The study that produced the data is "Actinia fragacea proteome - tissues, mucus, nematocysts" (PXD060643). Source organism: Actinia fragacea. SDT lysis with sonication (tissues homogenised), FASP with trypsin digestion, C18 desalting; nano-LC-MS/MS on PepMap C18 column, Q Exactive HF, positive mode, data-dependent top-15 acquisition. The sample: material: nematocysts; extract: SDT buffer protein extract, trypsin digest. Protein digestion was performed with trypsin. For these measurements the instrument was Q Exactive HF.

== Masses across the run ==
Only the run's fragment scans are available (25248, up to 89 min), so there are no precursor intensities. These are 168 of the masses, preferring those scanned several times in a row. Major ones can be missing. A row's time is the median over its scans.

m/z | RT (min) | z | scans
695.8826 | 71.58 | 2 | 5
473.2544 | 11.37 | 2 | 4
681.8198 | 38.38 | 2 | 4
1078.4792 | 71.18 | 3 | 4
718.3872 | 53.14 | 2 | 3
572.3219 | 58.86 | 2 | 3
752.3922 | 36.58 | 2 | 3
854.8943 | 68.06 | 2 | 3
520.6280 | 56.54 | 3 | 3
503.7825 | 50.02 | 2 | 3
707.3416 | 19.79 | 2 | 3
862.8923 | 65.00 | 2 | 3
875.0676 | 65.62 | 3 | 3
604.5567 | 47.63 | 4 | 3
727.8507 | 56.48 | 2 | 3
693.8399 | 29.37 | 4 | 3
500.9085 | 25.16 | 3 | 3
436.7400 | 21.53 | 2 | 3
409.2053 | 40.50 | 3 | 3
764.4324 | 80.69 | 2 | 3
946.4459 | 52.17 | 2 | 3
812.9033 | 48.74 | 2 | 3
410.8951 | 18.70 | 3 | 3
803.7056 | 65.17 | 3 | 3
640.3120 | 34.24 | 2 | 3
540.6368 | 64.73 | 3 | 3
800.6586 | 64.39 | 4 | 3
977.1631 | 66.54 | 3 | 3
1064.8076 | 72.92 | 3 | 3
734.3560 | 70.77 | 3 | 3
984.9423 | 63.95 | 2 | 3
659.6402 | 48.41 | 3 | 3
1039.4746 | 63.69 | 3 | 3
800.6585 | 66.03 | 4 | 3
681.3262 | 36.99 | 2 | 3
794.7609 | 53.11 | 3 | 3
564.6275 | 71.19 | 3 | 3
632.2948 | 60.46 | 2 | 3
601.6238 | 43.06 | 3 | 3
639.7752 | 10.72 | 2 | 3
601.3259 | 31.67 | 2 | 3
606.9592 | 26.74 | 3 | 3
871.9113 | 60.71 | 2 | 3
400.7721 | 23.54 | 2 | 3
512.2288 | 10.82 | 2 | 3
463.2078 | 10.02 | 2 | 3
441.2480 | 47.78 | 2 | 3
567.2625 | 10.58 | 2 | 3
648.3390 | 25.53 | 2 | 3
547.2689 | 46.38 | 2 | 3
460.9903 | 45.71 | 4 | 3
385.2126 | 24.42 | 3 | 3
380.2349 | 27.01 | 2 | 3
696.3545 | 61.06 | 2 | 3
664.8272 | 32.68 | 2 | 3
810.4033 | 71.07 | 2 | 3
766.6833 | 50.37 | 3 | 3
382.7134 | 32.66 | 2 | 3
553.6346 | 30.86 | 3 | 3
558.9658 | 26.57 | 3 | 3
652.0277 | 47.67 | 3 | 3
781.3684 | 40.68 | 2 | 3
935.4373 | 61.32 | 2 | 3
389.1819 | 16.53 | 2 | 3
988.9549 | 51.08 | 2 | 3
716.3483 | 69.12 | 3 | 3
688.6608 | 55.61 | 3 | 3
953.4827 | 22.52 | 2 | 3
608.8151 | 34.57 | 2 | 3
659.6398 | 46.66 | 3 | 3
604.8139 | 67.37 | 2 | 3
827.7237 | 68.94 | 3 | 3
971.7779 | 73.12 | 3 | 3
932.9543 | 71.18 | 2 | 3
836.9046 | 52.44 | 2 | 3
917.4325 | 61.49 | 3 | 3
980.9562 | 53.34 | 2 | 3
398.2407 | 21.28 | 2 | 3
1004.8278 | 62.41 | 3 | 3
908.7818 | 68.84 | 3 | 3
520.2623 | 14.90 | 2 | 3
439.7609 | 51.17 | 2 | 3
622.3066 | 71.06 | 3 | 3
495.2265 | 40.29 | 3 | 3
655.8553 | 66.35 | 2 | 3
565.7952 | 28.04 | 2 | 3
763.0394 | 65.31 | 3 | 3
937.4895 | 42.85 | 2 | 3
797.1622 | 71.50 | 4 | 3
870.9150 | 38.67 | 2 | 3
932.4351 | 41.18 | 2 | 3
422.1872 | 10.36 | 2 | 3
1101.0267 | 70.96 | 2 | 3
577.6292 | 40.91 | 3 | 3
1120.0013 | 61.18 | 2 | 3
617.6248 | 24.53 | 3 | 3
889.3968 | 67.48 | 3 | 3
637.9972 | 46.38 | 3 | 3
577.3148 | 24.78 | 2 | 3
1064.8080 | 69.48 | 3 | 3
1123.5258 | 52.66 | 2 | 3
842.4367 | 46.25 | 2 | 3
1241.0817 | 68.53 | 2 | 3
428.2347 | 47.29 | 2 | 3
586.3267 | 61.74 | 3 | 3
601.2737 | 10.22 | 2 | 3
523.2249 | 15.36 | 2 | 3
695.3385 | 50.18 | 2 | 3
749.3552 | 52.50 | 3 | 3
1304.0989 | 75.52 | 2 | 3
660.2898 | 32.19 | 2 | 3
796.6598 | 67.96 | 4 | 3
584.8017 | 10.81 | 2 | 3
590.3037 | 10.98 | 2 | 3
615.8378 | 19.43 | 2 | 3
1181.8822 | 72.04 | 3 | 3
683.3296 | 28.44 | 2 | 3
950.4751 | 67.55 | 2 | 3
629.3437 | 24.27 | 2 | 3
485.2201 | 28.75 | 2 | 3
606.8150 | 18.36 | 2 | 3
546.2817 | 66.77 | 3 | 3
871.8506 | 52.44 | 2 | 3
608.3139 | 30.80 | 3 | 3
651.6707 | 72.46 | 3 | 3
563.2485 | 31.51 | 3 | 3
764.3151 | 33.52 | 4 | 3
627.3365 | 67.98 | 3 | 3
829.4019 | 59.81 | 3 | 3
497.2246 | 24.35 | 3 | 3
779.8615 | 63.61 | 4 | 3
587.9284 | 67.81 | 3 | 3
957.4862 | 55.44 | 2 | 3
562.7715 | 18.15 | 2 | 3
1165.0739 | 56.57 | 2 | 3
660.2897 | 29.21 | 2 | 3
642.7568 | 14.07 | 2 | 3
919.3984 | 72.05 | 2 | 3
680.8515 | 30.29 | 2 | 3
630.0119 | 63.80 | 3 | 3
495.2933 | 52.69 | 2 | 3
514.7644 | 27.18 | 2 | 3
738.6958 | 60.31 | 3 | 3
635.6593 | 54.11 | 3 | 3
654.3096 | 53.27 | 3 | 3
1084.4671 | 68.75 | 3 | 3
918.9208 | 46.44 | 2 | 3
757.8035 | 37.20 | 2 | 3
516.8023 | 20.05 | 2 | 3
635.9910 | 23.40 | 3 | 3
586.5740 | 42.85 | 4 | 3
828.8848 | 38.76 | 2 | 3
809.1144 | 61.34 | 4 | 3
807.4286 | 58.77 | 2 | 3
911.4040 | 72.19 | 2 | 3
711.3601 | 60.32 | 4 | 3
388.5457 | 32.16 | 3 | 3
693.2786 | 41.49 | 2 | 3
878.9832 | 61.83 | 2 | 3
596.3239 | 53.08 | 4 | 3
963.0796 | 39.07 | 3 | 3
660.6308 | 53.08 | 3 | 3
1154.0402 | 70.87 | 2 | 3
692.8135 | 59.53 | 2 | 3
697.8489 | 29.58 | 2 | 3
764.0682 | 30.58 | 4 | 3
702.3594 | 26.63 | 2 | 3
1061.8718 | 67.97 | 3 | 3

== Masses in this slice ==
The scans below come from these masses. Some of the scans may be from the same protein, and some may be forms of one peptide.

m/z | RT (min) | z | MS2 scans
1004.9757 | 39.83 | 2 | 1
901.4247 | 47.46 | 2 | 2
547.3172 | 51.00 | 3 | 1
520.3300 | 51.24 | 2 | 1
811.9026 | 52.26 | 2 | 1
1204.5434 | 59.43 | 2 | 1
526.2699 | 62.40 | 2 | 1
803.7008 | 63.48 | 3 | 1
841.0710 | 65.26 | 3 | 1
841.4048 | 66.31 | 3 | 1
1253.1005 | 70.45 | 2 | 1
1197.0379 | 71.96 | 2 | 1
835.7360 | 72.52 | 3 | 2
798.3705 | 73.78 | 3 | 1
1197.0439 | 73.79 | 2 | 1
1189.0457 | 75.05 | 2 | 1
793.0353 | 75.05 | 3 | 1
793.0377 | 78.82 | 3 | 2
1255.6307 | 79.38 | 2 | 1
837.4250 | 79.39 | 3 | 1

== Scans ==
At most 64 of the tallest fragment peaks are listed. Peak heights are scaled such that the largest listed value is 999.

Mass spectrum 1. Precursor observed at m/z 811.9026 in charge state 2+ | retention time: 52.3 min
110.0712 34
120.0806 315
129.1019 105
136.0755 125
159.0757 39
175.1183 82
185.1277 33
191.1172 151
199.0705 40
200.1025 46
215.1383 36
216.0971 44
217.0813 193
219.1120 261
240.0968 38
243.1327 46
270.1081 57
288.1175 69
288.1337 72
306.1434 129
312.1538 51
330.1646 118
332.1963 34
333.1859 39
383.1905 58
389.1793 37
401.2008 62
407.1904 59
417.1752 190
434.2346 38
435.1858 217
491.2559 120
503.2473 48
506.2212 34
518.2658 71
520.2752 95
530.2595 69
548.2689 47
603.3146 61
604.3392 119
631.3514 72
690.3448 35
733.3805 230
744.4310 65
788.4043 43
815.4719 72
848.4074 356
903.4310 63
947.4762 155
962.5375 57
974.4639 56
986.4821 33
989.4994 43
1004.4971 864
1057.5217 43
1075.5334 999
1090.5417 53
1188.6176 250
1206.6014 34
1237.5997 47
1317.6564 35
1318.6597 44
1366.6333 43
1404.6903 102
Candidates, best first:
- FASEIAGVDELGTTGR (prob. 99%)
Fragment matches: 1075.5334 (y11); 1004.4971 (y10); 848.4074 (y8); 120.0806 (imm. F); 219.1120 (b2); 1188.6176 (y12); 733.3805 (y7); 435.1858 (b4); 217.0813 (int(SE)); 417.1752 (b4-H2O); 947.4762 (y9); 191.1172 (a2); 306.1434 (b3); 491.2559 (y5); 604.3392 (y6); 330.1646 (int(SEI)); 1404.6903 (y14); 520.2752 (a5); 175.1183 (y1); 288.1337 (b3-H2O); 288.1175 (int(ASE)); 530.2595 (b5-H2O); 401.2008 (int(ASEI)); 407.1904 (a4); 270.1081 (int(ASE-H2O)); 312.1538 (int(SEI-H2O)); 548.2689 (b5); 243.1327 (int(EI)); 1318.6597 (y13 iso1); 1057.5217 (y11-H2O); 199.0705 (int(SE-H2O)); 159.0757 (int(AS)); 333.1859 (y3); 434.2346 (y4); 215.1383 (int(EI-CO)); 1317.6564 (y13); 185.1277 (int(IA)); 986.4821 (y10-H2O)
Probably mixed in: EQC[+57.0215]DEFALLSQQR/2 at m/z 812.37, with 518.2658 (y4); 631.3514 (y5); 744.4310 (y6); 815.4719 (y7); 962.5375 (y8); 1206.6014 (y10); 1366.6333 (y11)

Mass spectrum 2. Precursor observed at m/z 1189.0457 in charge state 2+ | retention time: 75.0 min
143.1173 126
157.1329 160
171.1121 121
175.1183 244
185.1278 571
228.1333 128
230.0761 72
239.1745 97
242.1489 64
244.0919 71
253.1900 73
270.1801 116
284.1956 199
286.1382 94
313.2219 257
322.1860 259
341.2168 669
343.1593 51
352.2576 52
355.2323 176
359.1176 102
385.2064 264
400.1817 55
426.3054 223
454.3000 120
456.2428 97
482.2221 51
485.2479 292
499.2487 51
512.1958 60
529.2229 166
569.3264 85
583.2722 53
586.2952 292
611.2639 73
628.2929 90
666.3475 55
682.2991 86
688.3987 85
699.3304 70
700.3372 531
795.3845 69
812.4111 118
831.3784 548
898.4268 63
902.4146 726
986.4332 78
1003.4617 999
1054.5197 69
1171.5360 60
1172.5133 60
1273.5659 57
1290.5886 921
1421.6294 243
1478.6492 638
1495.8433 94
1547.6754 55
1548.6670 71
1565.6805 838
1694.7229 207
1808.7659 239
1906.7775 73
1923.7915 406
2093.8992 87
Candidates, best first:
- IAVGIDNESGMTWTAMNTYFR (prob. 99%)
Fragment matches: 1003.4617 (y8); 1290.5886 (y10); 1565.6805 (y13); 902.4146 (y7); 341.2168 (b4); 1478.6492 (y12); 185.1278 (b2); 831.3784 (y6); 700.3372 (y5); 1923.7915 (y16); 485.2479 (y3); 586.2952 (y4); 385.2064 (int(VGID)); 322.1860 (y2); 313.2219 (a4); 175.1183 (y1); 1421.6294 (y11); 1808.7659 (y15); 426.3054 (a5); 1694.7229 (y14); 284.1956 (b3); 157.1329 (a2); 228.1333 (int(AVG)); 143.1173 (int(AV-CO)); 171.1121 (int(AV)); 454.3000 (b5); 812.4111 (b8); 270.1801 (int(VGI)); 359.1176 (int(DNE)); 286.1382 (int(GID)); 2093.8992 (y18); 569.3264 (b6); 986.4332 (y8-NH3); 1906.7775 (y16-NH3); 230.0761 (int(DN)); 1548.6670 (y13-NH3); 244.0919 (int(NE)); 795.3845 (b8-NH3); 1172.5133 (y9-NH3); 1273.5659 (y10-NH3); 400.1817 (int(GIDN)); 666.3475 (b7-NH3); 1547.6754 (y13-H2O); 343.1593 (int(IDN))

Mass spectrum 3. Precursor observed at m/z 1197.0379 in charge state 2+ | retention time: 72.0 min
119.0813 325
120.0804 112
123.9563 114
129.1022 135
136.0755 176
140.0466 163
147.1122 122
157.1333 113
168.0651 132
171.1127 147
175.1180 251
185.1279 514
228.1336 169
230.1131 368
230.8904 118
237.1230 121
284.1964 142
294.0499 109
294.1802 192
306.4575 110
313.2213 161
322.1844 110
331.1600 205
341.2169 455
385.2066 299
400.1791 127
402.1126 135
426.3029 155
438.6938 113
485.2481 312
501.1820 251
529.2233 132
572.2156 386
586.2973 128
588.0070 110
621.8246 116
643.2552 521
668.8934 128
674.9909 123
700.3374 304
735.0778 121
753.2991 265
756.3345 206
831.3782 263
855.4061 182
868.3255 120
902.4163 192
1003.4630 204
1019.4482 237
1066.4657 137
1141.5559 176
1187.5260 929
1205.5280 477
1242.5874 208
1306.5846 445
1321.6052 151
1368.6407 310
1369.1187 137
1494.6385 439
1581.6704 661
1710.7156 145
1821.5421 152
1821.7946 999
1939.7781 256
Against scan 2, this peptide measures about 15.98 Da heavier. Shared peaks include that scan's y1, y2, y3, y4, y5, y6, y7 and y8. Moved by the same mass: scan 2's y10 to 1306.5846, y12 to 1494.6385, y13 to 1581.6704, y14 to 1710.7156, y16 to 1939.7781.
Candidates, best first:
- IAVGIDNESGMTW[+15.9949]TAMNTYFR (prob. 80%)
- IAVGIDNESGMTWTAM[+15.9949]NTYFR (prob. 5%)
- other (prob. 15%)
Fragment matches, assuming the first: 1187.5260 (y9-H2O); 1581.6704 (y13); 185.1279 (b2); 1205.5280 (y9); 341.2169 (b4); 1306.5846 (y10); 1494.6385 (y12); 485.2481 (y3); 700.3374 (y5); 385.2066 (int(VGID)); 831.3782 (y6); 1939.7781 (y16); 175.1180 (y1); 1003.4630 (y8); 902.4163 (y7); 136.0755 (imm. Y); 228.1336 (int(AVG)); 313.2213 (a4); 171.1127 (int(AV)); 1710.7156 (y14); 284.1964 (b3); 586.2973 (y4); 400.1791 (int(GIDN)); 157.1333 (a2); 120.0804 (imm. F); 322.1844 (y2)

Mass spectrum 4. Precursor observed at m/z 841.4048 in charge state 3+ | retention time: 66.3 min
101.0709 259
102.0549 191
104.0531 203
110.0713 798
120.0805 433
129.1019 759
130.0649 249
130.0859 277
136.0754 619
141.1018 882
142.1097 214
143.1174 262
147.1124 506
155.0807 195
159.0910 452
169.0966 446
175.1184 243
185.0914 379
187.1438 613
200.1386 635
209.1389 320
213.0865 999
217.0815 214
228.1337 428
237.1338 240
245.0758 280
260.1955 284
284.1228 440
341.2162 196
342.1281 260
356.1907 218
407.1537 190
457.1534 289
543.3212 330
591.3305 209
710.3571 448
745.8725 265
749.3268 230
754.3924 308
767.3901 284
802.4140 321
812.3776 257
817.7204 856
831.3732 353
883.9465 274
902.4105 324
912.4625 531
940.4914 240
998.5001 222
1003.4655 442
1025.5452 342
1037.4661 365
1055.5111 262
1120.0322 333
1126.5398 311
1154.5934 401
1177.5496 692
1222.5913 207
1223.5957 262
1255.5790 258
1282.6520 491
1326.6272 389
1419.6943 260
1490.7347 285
Candidates, best first:
- KIAVGIDNESGM[+15.9949]TWTAMNTYFR isolated at M+1 (prob. 50%)
- KIAVGIDNESGMTW[+15.9949]TAMNTYFR isolated at M+1 (prob. 10%)
- other (prob. 40%)
Fragment matches, assuming the first: 136.0754 (imm. Y); 159.0910 (imm. W); 1003.4655 (y8); 120.0805 (imm. F); 831.3732 (y6); 902.4105 (y7); 175.1184 (y1); 940.4914 (b9); 104.0531 (imm. M); 102.0549 (imm. E)

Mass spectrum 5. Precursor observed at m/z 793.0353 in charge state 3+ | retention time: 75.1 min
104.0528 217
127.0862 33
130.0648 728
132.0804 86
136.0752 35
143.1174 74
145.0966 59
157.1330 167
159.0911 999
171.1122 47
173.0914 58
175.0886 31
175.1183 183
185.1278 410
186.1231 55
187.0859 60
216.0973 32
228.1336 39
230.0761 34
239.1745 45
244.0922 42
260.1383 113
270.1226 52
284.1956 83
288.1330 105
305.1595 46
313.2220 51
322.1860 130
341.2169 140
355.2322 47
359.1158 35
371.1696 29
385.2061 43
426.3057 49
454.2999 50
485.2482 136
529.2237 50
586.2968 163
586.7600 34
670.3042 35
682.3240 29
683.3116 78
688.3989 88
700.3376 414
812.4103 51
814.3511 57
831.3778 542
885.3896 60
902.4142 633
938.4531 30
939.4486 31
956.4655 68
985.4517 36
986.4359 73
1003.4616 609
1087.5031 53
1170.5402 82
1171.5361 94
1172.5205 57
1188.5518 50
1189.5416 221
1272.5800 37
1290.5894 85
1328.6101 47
Same neutral mass as scan 2, in a different charge state and at about the same time. The peaks in common include scan 2's y2, y3, y4, y5, y6, y7, y8 and y10.
Candidates, best first:
- IAVGIDNESGMTWTAMNTYFR (prob. 99%)
Fragment matches: 159.0911 (imm. W); 902.4142 (y7); 1003.4616 (y8); 831.3778 (y6); 700.3376 (y5); 185.1278 (b2); 1189.5416 (y9); 104.0528 (imm. M); 175.1183 (y1); 157.1330 (a2); 586.2968 (y4); 341.2169 (b4); 485.2482 (y3); 322.1860 (y2); 260.1383 (int(TW-CO)); 288.1330 (int(TW)); 1171.5361 (b12-H2O iso1); 1290.5894 (y10); 284.1956 (b3); 1170.5402 (b12-H2O); 683.3116 (y5-NH3); 143.1174 (int(AV-CO)); 986.4359 (y8-NH3); 956.4655 (b10); 885.3896 (y7-NH3); 145.0966 (int(TA-CO)); 173.0914 (int(TA)); 1172.5205 (y9-NH3); 814.3511 (y6-NH3); 1087.5031 (b11); 270.1226 (int(TW-H2O)); 812.4103 (b8); 313.2220 (a4); 1188.5518 (b12); 454.2999 (b5); 426.3057 (a5); 171.1122 (int(AV)); 305.1595 (y2-NH3); 385.2061 (int(VGID)); 244.0922 (int(NE)); 228.1336 (int(AVG)); 1272.5800 (y10-H2O); 985.4517 (y8-H2O); 359.1158 (int(DNE)); 136.0752 (imm. Y); 586.7600 (y9-NH3++); 230.0761 (int(DN)); 216.0973 (int(NT)); 939.4486 (b10-H2O iso1); 938.4531 (b10-H2O); 682.3240 (y5-H2O)

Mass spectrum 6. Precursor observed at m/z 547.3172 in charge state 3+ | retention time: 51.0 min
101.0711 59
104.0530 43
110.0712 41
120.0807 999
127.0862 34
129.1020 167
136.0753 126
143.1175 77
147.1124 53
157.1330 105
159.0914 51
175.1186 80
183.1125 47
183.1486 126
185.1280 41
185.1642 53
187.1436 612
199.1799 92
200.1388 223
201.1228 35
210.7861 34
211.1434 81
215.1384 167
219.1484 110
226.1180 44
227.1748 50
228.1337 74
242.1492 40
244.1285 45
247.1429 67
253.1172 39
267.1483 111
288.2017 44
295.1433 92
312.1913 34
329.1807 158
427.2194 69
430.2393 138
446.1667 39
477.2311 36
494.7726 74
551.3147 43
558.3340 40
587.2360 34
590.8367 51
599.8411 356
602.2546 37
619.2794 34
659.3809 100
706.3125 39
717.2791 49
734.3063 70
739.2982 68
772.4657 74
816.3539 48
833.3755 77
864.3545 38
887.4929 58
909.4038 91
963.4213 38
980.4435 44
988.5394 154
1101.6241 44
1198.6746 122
Candidates, best first:
- TINIPLTDITKPGTR (prob. 99%)
Fragment matches: 187.1436 (a2); 599.8411 (y11++); 215.1384 (b2); 329.1807 (b3); 988.5394 (y9); 430.2393 (y4); 1198.6746 (y11); 659.3809 (y6); 175.1186 (y1); 494.7726 (y9++); 772.4657 (y7); 427.2194 (int(PLTD)); 887.4929 (y8); 590.8367 (y11-H2O++); 1101.6241 (y10); 551.3147 (y10++); 558.3340 (y5); 312.1913 (int(PLT))

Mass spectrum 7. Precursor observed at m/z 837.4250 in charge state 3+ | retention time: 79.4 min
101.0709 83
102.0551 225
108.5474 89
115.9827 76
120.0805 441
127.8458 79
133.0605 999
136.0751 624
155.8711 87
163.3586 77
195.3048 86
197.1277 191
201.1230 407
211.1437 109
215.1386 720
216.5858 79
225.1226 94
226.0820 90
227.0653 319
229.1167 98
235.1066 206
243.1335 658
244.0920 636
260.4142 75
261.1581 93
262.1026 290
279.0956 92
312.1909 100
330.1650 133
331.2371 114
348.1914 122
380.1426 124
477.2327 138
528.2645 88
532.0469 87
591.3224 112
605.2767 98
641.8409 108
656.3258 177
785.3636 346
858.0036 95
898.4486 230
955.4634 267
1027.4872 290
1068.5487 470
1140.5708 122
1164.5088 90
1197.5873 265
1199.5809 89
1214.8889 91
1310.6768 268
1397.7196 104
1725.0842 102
Candidates, best first:
- EIPLTSEQELGLLTDYVSFLEN (prob. 90%)
Fragment matches: 133.0605 (y1); 215.1386 (a2); 243.1335 (b2); 244.0920 (y2-H2O); 136.0751 (imm. Y); 120.0805 (imm. F); 1027.4872 (b9); 262.1026 (y2); 1310.6768 (b12); 1197.5873 (b11); 898.4486 (b8); 102.0551 (a1); 235.1066 (int(SF)); 656.3258 (int(PLTSEQ)); 477.2327 (int(SFLE)); 330.1650 (int(LTD)); 380.1426 (int(TDY)); 1140.5708 (b10); 348.1914 (int(SFL)); 211.1437 (int(IP)); 312.1909 (a3); 225.1226 (b2-H2O); 261.1581 (int(FL)); 279.0956 (int(DY)); 528.2645 (int(PLTSE)); 101.0709 (imm. Q)

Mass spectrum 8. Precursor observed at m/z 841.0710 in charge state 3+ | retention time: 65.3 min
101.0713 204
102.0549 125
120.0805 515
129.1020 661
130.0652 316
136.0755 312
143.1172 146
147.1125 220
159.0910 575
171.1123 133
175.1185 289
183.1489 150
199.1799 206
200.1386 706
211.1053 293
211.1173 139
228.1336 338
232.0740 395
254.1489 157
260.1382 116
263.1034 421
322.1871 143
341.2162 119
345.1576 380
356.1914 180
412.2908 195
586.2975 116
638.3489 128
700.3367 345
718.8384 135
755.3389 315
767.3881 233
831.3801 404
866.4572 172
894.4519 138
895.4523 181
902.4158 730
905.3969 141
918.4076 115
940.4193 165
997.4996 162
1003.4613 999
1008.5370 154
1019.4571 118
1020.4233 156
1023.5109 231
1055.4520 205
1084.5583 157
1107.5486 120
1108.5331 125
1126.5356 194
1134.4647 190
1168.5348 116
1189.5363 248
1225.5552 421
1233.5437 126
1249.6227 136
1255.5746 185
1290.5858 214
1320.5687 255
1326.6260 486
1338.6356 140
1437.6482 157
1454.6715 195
Against scan 5, the neutral mass is about 144.11 Da heavier. The peaks in common include that scan's y2, y4, y5, y6, y7, y8, y9 and y10.
Candidates, best first:
- KIAVGIDNESGM[+15.9949]TWTAMNTYFR (prob. 99%)
Fragment matches: 1003.4613 (y8); 902.4158 (y7); 159.0910 (imm. W); 120.0805 (imm. F); 831.3801 (y6); 700.3367 (y5); 228.1336 (int(AVG)); 136.0755 (imm. Y); 175.1185 (y1); 1189.5363 (y9); 1290.5858 (y10); 1055.4520 (y18++); 412.2908 (b4); 1084.5583 (b11); 322.1871 (y2); 102.0549 (imm. E); 341.2162 (int(IAVG)); 586.2975 (y4)

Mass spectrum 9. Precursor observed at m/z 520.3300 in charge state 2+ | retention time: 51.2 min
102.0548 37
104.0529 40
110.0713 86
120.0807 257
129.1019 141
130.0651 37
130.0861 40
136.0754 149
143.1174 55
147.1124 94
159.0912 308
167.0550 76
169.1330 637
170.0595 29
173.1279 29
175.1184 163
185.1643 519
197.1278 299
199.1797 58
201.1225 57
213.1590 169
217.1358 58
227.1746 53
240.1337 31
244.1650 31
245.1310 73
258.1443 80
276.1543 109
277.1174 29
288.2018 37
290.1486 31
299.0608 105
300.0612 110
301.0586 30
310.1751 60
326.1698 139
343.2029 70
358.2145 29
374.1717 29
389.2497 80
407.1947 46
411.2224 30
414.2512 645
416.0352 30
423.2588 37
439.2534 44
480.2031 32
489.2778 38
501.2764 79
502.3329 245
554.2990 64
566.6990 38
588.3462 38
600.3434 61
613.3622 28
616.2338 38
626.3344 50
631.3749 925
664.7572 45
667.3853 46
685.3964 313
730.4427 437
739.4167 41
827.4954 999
Candidates, best first:
- IVPVEITIR (prob. 99%)
Fragment matches: 827.4954 (y7); 631.3749 (y5); 414.2512 (y7++); 169.1330 (int(VP-CO)); 185.1643 (a2); 730.4427 (y6); 197.1278 (int(VP)); 502.3329 (y4); 213.1590 (b2); 175.1184 (y1); 326.1698 (int(PVE)); 389.2497 (y3); 439.2534 (int(PVEI)); 288.2018 (y2); 102.0548 (imm. E); 613.3622 (y5-H2O)

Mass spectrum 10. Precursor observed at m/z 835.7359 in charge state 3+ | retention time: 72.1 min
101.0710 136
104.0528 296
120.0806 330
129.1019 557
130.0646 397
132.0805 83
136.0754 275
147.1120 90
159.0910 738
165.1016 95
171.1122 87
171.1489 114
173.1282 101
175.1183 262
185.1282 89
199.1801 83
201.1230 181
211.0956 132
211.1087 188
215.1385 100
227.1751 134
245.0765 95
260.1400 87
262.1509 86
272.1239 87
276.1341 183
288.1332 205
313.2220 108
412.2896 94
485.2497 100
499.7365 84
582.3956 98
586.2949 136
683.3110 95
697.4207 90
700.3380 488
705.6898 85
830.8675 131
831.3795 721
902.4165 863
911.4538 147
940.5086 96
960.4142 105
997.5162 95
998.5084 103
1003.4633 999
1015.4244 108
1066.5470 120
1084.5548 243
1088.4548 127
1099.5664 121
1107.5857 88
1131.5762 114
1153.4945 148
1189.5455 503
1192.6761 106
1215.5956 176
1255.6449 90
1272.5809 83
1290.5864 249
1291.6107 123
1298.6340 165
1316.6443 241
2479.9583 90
Compared with scan 8, the neutral mass is about 16.01 Da lighter. Shared peaks include scan 8's y1, y4, y5, y6, y7, y8, y9 and y10.
Candidates, best first:
- KIAVGIDNESGMTWTAMNTYFR (prob. 99%)
Fragment matches: 1003.4633 (y8); 902.4165 (y7); 159.0910 (imm. W); 831.3795 (y6); 1189.5455 (y9); 700.3380 (y5); 120.0806 (imm. F); 104.0528 (imm. M); 136.0754 (imm. Y); 175.1183 (y1); 1290.5864 (y10); 1084.5548 (b11); 1316.6443 (b13); 288.1332 (int(TW)); 1215.5956 (b12); 1298.6340 (b13-H2O); 586.2949 (y4); 1066.5470 (b11-H2O); 313.2220 (b3); 485.2497 (y3); 582.3956 (b6); 940.5086 (b9); 683.3110 (y5-NH3); 412.2896 (b4); 697.4207 (b7); 185.1282 (int(IA)); 260.1400 (int(TW-CO)); 171.1122 (int(AV)); 1272.5809 (y10-H2O)

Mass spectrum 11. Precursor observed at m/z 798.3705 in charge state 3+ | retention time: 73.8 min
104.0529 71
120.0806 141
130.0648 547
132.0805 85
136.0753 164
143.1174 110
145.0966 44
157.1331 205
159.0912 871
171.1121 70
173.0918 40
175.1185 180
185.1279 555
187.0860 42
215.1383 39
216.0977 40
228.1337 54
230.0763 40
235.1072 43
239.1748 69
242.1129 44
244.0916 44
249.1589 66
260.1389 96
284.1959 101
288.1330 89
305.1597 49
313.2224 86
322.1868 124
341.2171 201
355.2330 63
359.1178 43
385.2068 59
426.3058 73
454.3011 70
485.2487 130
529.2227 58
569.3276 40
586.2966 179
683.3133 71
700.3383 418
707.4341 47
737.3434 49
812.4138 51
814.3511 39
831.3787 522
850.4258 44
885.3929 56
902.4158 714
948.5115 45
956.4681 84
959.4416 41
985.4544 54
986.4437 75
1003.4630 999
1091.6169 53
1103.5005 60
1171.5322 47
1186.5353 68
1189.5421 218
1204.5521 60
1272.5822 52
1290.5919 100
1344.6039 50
Relative to scan 5, this peptide measures about 16.01 Da heavier. The peaks in common include that scan's y3, y4, y5, y6, y7, y8, y9 and y10. Moved by the same mass: scan 5's b11 to 1103.5005, b12 to 1204.5521.
Candidates, best first:
- IAVGIDNESGM[+15.9949]TWTAMNTYFR (prob. 99%)
Fragment matches: 1003.4630 (y8); 159.0912 (imm. W); 902.4158 (y7); 185.1279 (b2); 831.3787 (y6); 700.3383 (y5); 1189.5421 (y9); 157.1331 (a2); 341.2171 (b4); 175.1185 (y1); 586.2966 (y4); 136.0753 (imm. Y); 120.0806 (imm. F); 485.2487 (y3); 322.1868 (y2); 143.1174 (int(AV-CO)); 284.1959 (b3); 1290.5919 (y10); 260.1389 (int(TW-CO)); 288.1330 (int(TW)); 313.2224 (a4); 956.4681 (b10); 986.4437 (y8-NH3); 426.3058 (a5); 683.3133 (y5-NH3); 104.0529 (imm. M); 171.1121 (int(AV)); 454.3011 (b5); 1186.5353 (b12-H2O); 1103.5005 (b11); 1204.5521 (b12); 385.2068 (int(VGID)); 885.3929 (y7-NH3); 985.4544 (y8-H2O); 228.1337 (int(AVG)); 1272.5822 (y10-H2O); 812.4138 (b8); 305.1597 (y2-NH3); 1171.5322 (y9-H2O); 244.0916 (int(NE)); 145.0966 (int(TA-CO)); 359.1178 (int(DNE)); 216.0977 (int(NT)); 230.0763 (int(DN)); 173.0918 (int(TA)); 569.3276 (b6); 814.3511 (y6-NH3)

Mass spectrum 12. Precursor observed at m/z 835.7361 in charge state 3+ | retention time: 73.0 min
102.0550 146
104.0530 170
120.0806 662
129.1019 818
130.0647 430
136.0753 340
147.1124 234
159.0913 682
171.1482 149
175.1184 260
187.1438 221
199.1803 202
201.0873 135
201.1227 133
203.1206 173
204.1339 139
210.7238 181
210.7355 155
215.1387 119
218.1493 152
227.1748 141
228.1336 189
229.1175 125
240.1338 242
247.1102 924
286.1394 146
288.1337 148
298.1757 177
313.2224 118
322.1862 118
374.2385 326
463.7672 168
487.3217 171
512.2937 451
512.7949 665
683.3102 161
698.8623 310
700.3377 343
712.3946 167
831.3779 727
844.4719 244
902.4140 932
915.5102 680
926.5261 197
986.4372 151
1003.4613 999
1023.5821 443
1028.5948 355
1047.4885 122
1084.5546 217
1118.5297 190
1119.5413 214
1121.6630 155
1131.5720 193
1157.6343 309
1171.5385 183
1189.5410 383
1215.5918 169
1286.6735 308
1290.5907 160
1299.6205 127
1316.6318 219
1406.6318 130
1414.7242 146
The same precursor as scan 10. Shared peaks include that scan's b13, y1, y5, y6, y7, y8, y9 and y10.
Candidates, best first:
- KIAVGIDNESGMTWTAMNTYFR (prob. 90%)
Fragment matches: 1003.4613 (y8); 902.4140 (y7); 831.3779 (y6); 159.0913 (imm. W); 120.0806 (imm. F); 1189.5410 (y9); 700.3377 (y5); 136.0753 (imm. Y); 175.1184 (y1); 1316.6318 (b13); 1084.5546 (b11); 228.1336 (int(AVG)); 1171.5385 (y9-H2O); 104.0530 (imm. M); 1215.5918 (b12); 683.3102 (y5-NH3); 1290.5907 (y10); 986.4372 (y8-NH3); 102.0550 (imm. E); 286.1394 (int(GID)); 1299.6205 (b13-NH3); 313.2224 (b3); 322.1862 (y2)

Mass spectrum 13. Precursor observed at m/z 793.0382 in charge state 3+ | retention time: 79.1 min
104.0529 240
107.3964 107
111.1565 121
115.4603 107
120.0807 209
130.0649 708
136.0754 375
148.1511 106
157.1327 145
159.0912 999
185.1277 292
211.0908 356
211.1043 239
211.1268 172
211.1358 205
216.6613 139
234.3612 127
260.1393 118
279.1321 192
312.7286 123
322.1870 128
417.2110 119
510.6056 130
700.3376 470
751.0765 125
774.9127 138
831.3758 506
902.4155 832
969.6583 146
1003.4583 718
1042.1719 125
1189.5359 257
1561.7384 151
Same precursor as scan 5, but 4 min later. The peaks in common include that scan's b2, y2, y5, y6, y7, y8 and y9.
Candidates, best first:
- IAVGIDNESGMTWTAMNTYFR (prob. 90%)
Fragment matches: 159.0912 (imm. W); 902.4155 (y7); 1003.4583 (y8); 831.3758 (y6); 700.3376 (y5); 136.0754 (imm. Y); 185.1277 (b2); 1189.5359 (y9); 104.0529 (imm. M); 120.0807 (imm. F); 157.1327 (a2); 322.1870 (y2)

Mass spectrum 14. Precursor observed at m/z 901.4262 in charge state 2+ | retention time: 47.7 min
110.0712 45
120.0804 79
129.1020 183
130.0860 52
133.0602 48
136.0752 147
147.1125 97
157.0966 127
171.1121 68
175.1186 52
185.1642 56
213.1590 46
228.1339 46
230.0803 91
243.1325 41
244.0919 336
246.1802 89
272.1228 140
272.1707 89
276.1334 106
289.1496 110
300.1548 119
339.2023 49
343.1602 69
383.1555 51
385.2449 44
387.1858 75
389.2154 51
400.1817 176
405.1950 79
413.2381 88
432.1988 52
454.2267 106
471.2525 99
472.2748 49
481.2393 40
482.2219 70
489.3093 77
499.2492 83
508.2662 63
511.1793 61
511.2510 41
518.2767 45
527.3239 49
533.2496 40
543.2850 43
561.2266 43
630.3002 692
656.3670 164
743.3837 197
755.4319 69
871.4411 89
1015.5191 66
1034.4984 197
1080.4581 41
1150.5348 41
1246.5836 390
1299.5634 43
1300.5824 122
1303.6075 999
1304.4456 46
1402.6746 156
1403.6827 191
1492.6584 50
Candidates, best first:
- GVDQVGPDYQLPTC[+57.0215]PR (prob. 99%)
Fragment matches: 1303.6075 (y11); 630.3002 (y5); 1246.5836 (y10); 244.0919 (int(DQ)); 1034.4984 (y8); 743.3837 (y6); 1403.6827 (y12 iso1); 129.1020 (a2); 400.1817 (b4); 1402.6746 (y12); 136.0752 (imm. Y); 272.1228 (b3); 157.0966 (b2); 471.2525 (a5); 272.1707 (y2); 871.4411 (y7); 499.2492 (b5); 482.2219 (b5-NH3); 343.1602 (int(VDQ)); 175.1186 (y1); 432.1988 (y3); 383.1555 (b4-NH3); 339.2023 (int(QLP)); 228.1339 (int(QV)); 481.2393 (b5-H2O); 533.2496 (y4)

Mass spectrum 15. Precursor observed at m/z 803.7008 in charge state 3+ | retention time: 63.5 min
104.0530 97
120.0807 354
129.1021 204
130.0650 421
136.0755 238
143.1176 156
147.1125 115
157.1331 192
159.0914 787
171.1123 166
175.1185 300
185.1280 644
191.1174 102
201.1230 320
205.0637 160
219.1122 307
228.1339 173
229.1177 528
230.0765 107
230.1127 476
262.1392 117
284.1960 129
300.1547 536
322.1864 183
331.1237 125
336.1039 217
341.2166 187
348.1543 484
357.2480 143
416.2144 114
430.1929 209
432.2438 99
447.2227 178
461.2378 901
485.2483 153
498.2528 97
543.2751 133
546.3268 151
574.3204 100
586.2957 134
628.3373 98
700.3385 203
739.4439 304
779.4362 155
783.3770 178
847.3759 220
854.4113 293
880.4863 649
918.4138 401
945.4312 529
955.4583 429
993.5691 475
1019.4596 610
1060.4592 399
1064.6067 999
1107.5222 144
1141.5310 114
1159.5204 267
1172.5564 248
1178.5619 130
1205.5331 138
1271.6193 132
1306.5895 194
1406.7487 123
Relative to scan 11, the neutral mass is about 15.99 Da heavier. The peaks in common include that scan's b2, b3, b4, y1, y2, y3, y4 and y5. Shifted by that mass: that scan's y6 to 847.3759, y7 to 918.4138, y8 to 1019.4596, y9 to 1205.5331, y10 to 1306.5895.
Candidates, best first:
- IAVGIDNESGM[+15.9949]TWTAM[+15.9949]NTYFR (prob. 99%)
Fragment matches: 159.0914 (imm. W); 185.1280 (b2); 1019.4596 (y8); 955.4583 (y8-CH4SO); 918.4138 (y7); 120.0807 (imm. F); 175.1185 (y1); 854.4113 (y7-CH4SO); 136.0755 (imm. Y); 847.3759 (y6); 700.3385 (y5); 1306.5895 (y10); 157.1331 (a2); 341.2166 (b4); 322.1864 (y2); 783.3770 (y6-CH4SO); 228.1339 (int(AVG)); 485.2483 (y3); 1205.5331 (y9); 586.2957 (y4); 284.1960 (b3); 331.1237 (int(NES)); 104.0530 (imm. M)

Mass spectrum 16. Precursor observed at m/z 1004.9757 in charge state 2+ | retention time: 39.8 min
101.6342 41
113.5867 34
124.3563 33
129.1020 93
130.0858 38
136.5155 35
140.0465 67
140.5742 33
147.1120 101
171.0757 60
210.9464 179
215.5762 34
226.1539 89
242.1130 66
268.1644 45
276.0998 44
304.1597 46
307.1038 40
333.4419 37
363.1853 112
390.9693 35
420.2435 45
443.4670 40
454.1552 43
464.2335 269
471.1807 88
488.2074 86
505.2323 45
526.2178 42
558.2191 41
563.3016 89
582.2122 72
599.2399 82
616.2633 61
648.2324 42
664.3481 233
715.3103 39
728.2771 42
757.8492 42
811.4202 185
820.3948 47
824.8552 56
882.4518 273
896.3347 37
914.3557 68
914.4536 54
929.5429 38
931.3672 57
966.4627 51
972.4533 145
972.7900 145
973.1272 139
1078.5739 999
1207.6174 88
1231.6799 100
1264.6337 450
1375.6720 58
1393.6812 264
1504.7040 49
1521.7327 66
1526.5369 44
Candidates, best first:
- TSANNQEGEPVAFTVTSEK (prob. 99%)
Fragment matches: 1078.5739 (y10); 1264.6337 (y12); 882.4518 (y8); 464.2335 (y4); 1393.6812 (y13); 664.3481 (y6); 811.4202 (y7); 363.1853 (y3); 147.1120 (y1); 129.1020 (y1-H2O); 563.3016 (y5); 471.1807 (b5-NH3); 1207.6174 (y11); 488.2074 (b5); 599.2399 (b6-NH3); 1521.7327 (y14); 242.1130 (b3-H2O); 616.2633 (b6); 171.0757 (b2-H2O); 1375.6720 (y13-H2O); 931.3672 (b9); 1504.7040 (y14-NH3); 268.1644 (int(PVA)); 728.2771 (b7-NH3); 130.0858 (y1-NH3)

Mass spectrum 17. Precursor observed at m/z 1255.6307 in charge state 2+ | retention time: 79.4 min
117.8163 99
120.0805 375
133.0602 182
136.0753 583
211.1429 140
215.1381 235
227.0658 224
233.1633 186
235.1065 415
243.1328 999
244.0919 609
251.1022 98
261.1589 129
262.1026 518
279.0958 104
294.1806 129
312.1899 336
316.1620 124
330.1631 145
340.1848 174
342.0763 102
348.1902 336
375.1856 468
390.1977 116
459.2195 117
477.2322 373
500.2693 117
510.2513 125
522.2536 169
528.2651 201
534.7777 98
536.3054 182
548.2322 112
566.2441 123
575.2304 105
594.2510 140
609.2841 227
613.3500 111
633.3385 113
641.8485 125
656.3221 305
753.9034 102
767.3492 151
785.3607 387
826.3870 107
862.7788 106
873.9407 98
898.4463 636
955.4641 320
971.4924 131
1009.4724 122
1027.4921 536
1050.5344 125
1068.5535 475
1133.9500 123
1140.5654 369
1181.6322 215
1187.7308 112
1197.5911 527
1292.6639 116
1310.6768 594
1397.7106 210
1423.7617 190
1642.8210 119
The same neutral mass as scan 7, at another charge and at about the same time. Shared peaks include that scan's b2, b8, b9, b10, b11, b12, y1 and y2.
Candidates, best first:
- EIPLTSEQELGLLTDYVSFLEN (prob. 99%)
Fragment matches: 243.1328 (b2); 898.4463 (b8); 244.0919 (y2-H2O); 1310.6768 (b12); 136.0753 (imm. Y); 1027.4921 (b9); 1197.5911 (b11); 262.1026 (y2); 375.1856 (y3); 235.1065 (int(SF)); 120.0805 (imm. F); 477.2322 (int(SFLE)); 1140.5654 (b10); 312.1899 (a3); 348.1902 (int(SFL)); 656.3221 (int(PLTSEQ)); 215.1381 (a2); 609.2841 (y5); 528.2651 (int(PLTSE)); 1423.7617 (b13); 233.1633 (int(FL-CO)); 133.0602 (y1); 536.3054 (b5-H2O); 340.1848 (b3); 522.2536 (y4); 330.1631 (int(LTD)); 211.1429 (int(IP)); 261.1589 (int(FL)); 1009.4724 (b9-H2O); 390.1977 (int(FLE)); 1292.6639 (b12-H2O); 279.0958 (int(DY)); 251.1022 (int(DY-CO))

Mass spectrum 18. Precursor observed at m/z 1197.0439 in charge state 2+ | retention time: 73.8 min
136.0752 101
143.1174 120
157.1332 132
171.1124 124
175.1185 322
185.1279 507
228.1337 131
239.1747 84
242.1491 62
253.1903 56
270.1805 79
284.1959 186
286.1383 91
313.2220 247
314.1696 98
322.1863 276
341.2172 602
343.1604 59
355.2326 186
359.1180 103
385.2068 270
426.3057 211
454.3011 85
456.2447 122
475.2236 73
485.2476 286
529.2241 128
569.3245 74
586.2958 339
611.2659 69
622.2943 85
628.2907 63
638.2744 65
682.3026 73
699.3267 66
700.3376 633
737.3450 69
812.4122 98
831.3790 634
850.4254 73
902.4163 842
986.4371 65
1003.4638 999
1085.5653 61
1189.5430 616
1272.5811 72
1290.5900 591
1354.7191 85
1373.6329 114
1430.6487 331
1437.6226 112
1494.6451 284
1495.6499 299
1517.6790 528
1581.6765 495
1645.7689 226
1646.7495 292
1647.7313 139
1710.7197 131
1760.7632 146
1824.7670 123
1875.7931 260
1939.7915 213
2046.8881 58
Same neutral mass as scan 11, at another charge and at about the same time. The peaks in common include scan 11's y3, y4, y5, y6, y7, y8, y9 and y10.
Candidates, best first:
- IAVGIDNESGM[+15.9949]TWTAMNTYFR (prob. 99%)
Fragment matches: 1003.4638 (y8); 902.4163 (y7); 831.3790 (y6); 700.3376 (y5); 1189.5430 (y9); 341.2172 (b4); 1290.5900 (y10); 1517.6790 (y13-CH4SO); 185.1279 (b2); 1581.6765 (y13); 586.2958 (y4); 1430.6487 (y12-CH4SO); 175.1185 (y1); 1495.6499 (y12 iso1); 485.2476 (y3); 1494.6451 (y12); 322.1863 (y2); 385.2068 (int(VGID)); 1875.7931 (y16-CH4SO); 313.2220 (a4); 1939.7915 (y16); 426.3057 (a5); 284.1959 (b3); 1760.7632 (y15-CH4SO); 157.1332 (a2); 228.1337 (int(AVG)); 1710.7197 (y14); 171.1124 (int(AV)); 1824.7670 (y15); 143.1174 (int(AV-CO)); 1373.6329 (y11-CH4SO); 1437.6226 (y11); 359.1180 (int(DNE)); 136.0752 (imm. Y); 812.4122 (b8); 286.1383 (int(GID)); 454.3011 (b5); 270.1805 (int(VGI)); 569.3245 (b6); 1272.5811 (y10-H2O); 986.4371 (y8-NH3); 343.1604 (int(IDN))

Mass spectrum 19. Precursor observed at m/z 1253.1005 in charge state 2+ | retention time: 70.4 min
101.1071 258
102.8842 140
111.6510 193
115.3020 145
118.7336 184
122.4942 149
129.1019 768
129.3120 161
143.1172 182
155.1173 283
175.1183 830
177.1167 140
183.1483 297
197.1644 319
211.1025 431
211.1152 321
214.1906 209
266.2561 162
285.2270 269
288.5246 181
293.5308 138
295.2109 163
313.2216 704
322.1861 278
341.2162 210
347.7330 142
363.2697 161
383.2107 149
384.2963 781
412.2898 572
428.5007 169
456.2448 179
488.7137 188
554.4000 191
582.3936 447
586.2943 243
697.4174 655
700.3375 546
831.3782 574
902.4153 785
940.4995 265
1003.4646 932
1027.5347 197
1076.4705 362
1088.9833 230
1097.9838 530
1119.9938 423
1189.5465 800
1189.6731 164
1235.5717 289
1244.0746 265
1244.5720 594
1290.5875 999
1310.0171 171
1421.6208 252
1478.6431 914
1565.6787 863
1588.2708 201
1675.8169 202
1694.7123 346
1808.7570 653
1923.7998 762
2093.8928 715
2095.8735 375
The same neutral mass as scan 12, at another charge, but 3 min earlier. Shared peaks include scan 12's y1, y2, y5, y6, y7, y8, y9 and y10.
Candidates, best first:
- KIAVGIDNESGMTWTAMNTYFR (prob. 99%)
Fragment matches: 1290.5875 (y10); 1003.4646 (y8); 1478.6431 (y12); 1565.6787 (y13); 175.1183 (y1); 1189.5465 (y9); 902.4153 (y7); 384.2963 (a4); 1923.7998 (y16); 2093.8928 (y18); 313.2216 (b3); 697.4174 (b7); 1808.7570 (y15); 1244.5720 (precursor-NH3++); 831.3782 (y6); 412.2898 (b4); 700.3375 (y5); 582.3936 (b6); 1694.7123 (y14); 322.1861 (y2); 285.2270 (a3); 940.4995 (b9); 1244.0746 (precursor-H2O++); 101.1071 (a1); 1421.6208 (y11); 586.2943 (y4); 341.2162 (int(IAVG)); 214.1906 (a2); 1027.5347 (b10); 554.4000 (a6); 295.2109 (b3-H2O)

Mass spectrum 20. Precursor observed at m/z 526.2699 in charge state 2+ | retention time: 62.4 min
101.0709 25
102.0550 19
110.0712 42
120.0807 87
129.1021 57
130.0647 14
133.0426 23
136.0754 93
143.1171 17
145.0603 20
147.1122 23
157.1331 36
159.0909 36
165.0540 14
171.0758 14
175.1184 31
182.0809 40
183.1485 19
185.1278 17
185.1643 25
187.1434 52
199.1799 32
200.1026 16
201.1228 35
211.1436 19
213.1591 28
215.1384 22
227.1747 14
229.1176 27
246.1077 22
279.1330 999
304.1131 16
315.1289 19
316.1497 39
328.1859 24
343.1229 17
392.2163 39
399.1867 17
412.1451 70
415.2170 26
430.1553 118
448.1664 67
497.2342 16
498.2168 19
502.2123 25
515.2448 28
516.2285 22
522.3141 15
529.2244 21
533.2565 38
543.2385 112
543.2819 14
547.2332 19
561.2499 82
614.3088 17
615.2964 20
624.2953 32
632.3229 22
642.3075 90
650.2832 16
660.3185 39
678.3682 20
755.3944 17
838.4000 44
Candidates, best first:
- SGTSDIVLPY (prob. 99%)
Fragment matches: 279.1330 (y2); 430.1553 (b5-H2O); 543.2385 (b6-H2O); 136.0754 (imm. Y); 642.3075 (b7-H2O); 561.2499 (b6); 448.1664 (b5); 182.0809 (y1); 316.1497 (int(SDI)); 392.2163 (y3); 660.3185 (b7); 533.2565 (a6); 201.1228 (int(DI-CO)); 213.1591 (int(IV)); 229.1176 (int(DI)); 415.2170 (int(SDIV)); 185.1643 (int(IV-CO)); 328.1859 (int(DIV)); 632.3229 (a7); 246.1077 (b3); 145.0603 (b2); 315.1289 (b4-H2O); 183.1485 (int(LP-CO)); 211.1436 (int(LP)); 755.3944 (b8-H2O); 304.1131 (int(TSD))

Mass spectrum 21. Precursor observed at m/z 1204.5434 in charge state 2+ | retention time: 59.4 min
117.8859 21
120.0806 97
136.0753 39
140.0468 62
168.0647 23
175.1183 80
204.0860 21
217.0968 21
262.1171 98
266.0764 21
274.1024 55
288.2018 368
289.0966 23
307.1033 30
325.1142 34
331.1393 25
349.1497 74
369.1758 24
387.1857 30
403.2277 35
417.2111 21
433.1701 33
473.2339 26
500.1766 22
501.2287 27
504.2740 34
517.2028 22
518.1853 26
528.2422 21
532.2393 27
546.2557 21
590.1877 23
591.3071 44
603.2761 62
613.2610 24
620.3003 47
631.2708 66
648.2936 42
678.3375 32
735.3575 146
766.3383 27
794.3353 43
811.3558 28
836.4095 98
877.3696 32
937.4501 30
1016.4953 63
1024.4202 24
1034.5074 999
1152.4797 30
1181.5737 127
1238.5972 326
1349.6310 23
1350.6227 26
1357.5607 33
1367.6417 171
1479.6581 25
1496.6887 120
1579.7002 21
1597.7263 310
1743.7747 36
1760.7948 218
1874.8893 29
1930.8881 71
Candidates, best first:
- FNSEGLYTEEGFPTTGSSTDLR (prob. 98%)
Fragment matches: 1034.5074 (y10); 288.2018 (y2); 1238.5972 (y12); 1597.7263 (y15); 1760.7948 (y16); 1367.6417 (y13); 735.3575 (y7); 1181.5737 (y11); 1496.6887 (y14); 836.4095 (y8); 262.1171 (b2); 120.0806 (imm. F); 175.1183 (y1); 349.1497 (b3); 1930.8881 (y18); 631.2708 (b6-NH3); 1016.4953 (y10-H2O); 274.1024 (int(SEG)); 620.3003 (a6); 591.3071 (y5); 794.3353 (b7-NH3); 648.2936 (b6); 136.0753 (imm. Y); 1743.7747 (y16-NH3); 403.2277 (y3); 504.2740 (y4); 1357.5607 (b12-NH3); 678.3375 (y6); 387.1857 (int(SEGL)); 937.4501 (y9); 1152.4797 (b10-H2O); 811.3558 (b7); 518.1853 (b5-NH3); 1350.6227 (y13-NH3); 331.1393 (b3-H2O); 1479.6581 (y14-NH3); 1024.4202 (b9-NH3); 1349.6310 (y13-H2O); 517.2028 (b5-H2O); 1579.7002 (y15-H2O)

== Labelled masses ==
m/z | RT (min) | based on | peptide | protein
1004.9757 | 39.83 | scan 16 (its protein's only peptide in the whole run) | TSANNQEGEPVAFTVTSEK | COMM domain-containing protein 4-like (A0A6P8HQV8) (rests on one peptide)
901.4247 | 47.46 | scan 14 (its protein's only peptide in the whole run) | GVDQVGPDYQLPTC[+57.0215]PR | Phospholipase DDHD2-like (A0A6P8I383) (rests on one peptide)
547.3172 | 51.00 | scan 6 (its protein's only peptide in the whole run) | TINIPLTDITKPGTR | DnaJ homolog subfamily B member 1-like (A0A6P8ILD3) (rests on one peptide)
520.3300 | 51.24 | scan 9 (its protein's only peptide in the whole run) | IVPVEITIR | UMP-CMP kinase (A0A6P8I6Z7) (rests on one peptide)
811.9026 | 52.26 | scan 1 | FASEIAGVDELGTTGR | NADH-ubiquinone oxidoreductase 75 kDa subunit, mitochondrial (A0A6P8I6V2)
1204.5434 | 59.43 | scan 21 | FNSEGLYTEEGFPTTGSSTDLR | NADH-ubiquinone oxidoreductase 75 kDa subunit, mitochondrial (A0A6P8I6V2)
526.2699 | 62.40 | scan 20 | SGTSDIVLPY | Cytolysin tenebrosin-B (P30834)
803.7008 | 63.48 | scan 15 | IAVGIDNESGM[+15.9949]TWTAM[+15.9949]NTYFR | Cytolysin tenebrosin-B (P30834)
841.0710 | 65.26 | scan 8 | KIAVGIDNESGM[+15.9949]TWTAMNTYFR | Cytolysin tenebrosin-B (P30834)
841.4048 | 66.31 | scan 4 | KIAVGIDNESGM[+15.9949]TWTAMNTYFR isolated at M+1 (uncertain) | Cytolysin tenebrosin-B (P30834), if the peptide is right
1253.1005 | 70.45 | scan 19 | KIAVGIDNESGMTWTAMNTYFR | Cytolysin tenebrosin-B (P30834)
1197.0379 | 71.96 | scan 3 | IAVGIDNESGMTW[+15.9949]TAMNTYFR (site uncertain) | Cytolysin tenebrosin-B (P30834)
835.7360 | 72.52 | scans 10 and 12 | KIAVGIDNESGMTWTAMNTYFR | Cytolysin tenebrosin-B (P30834)
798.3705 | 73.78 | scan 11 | IAVGIDNESGM[+15.9949]TWTAMNTYFR | Cytolysin tenebrosin-B (P30834)
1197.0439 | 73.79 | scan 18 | IAVGIDNESGM[+15.9949]TWTAMNTYFR | Cytolysin tenebrosin-B (P30834)
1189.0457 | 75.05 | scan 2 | IAVGIDNESGMTWTAMNTYFR | Cytolysin tenebrosin-B (P30834)
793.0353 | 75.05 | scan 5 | IAVGIDNESGMTWTAMNTYFR | Cytolysin tenebrosin-B (P30834)
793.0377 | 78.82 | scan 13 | IAVGIDNESGMTWTAMNTYFR | Cytolysin tenebrosin-B (P30834)
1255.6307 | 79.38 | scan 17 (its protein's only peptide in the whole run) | EIPLTSEQELGLLTDYVSFLEN | COP9 signalosome complex subunit 8-like (A0A6P8IY16) (rests on one peptide)
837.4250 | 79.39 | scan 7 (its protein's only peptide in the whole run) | EIPLTSEQELGLLTDYVSFLEN | COP9 signalosome complex subunit 8-like (A0A6P8IY16) (rests on one peptide)

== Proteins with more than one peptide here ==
- Scans 1 and 21: 2 peptides of NADH-ubiquinone oxidoreductase 75 kDa subunit, mitochondrial (LOC116299210, A0A6P8I6V2, Actinia tenebrosa). These scans cover residues 170-185 and 346-367 of its 671 residues.
- Scans 2, 3, 5, 8, 10, 11, 12, 13, 15, 18, 19 and 20: 3 peptides of Cytolysin tenebrosin-B (P30834, Actinia tenebrosa). These scans cover residues 67-98 of its 214 residues. Scan 4 may belong here too.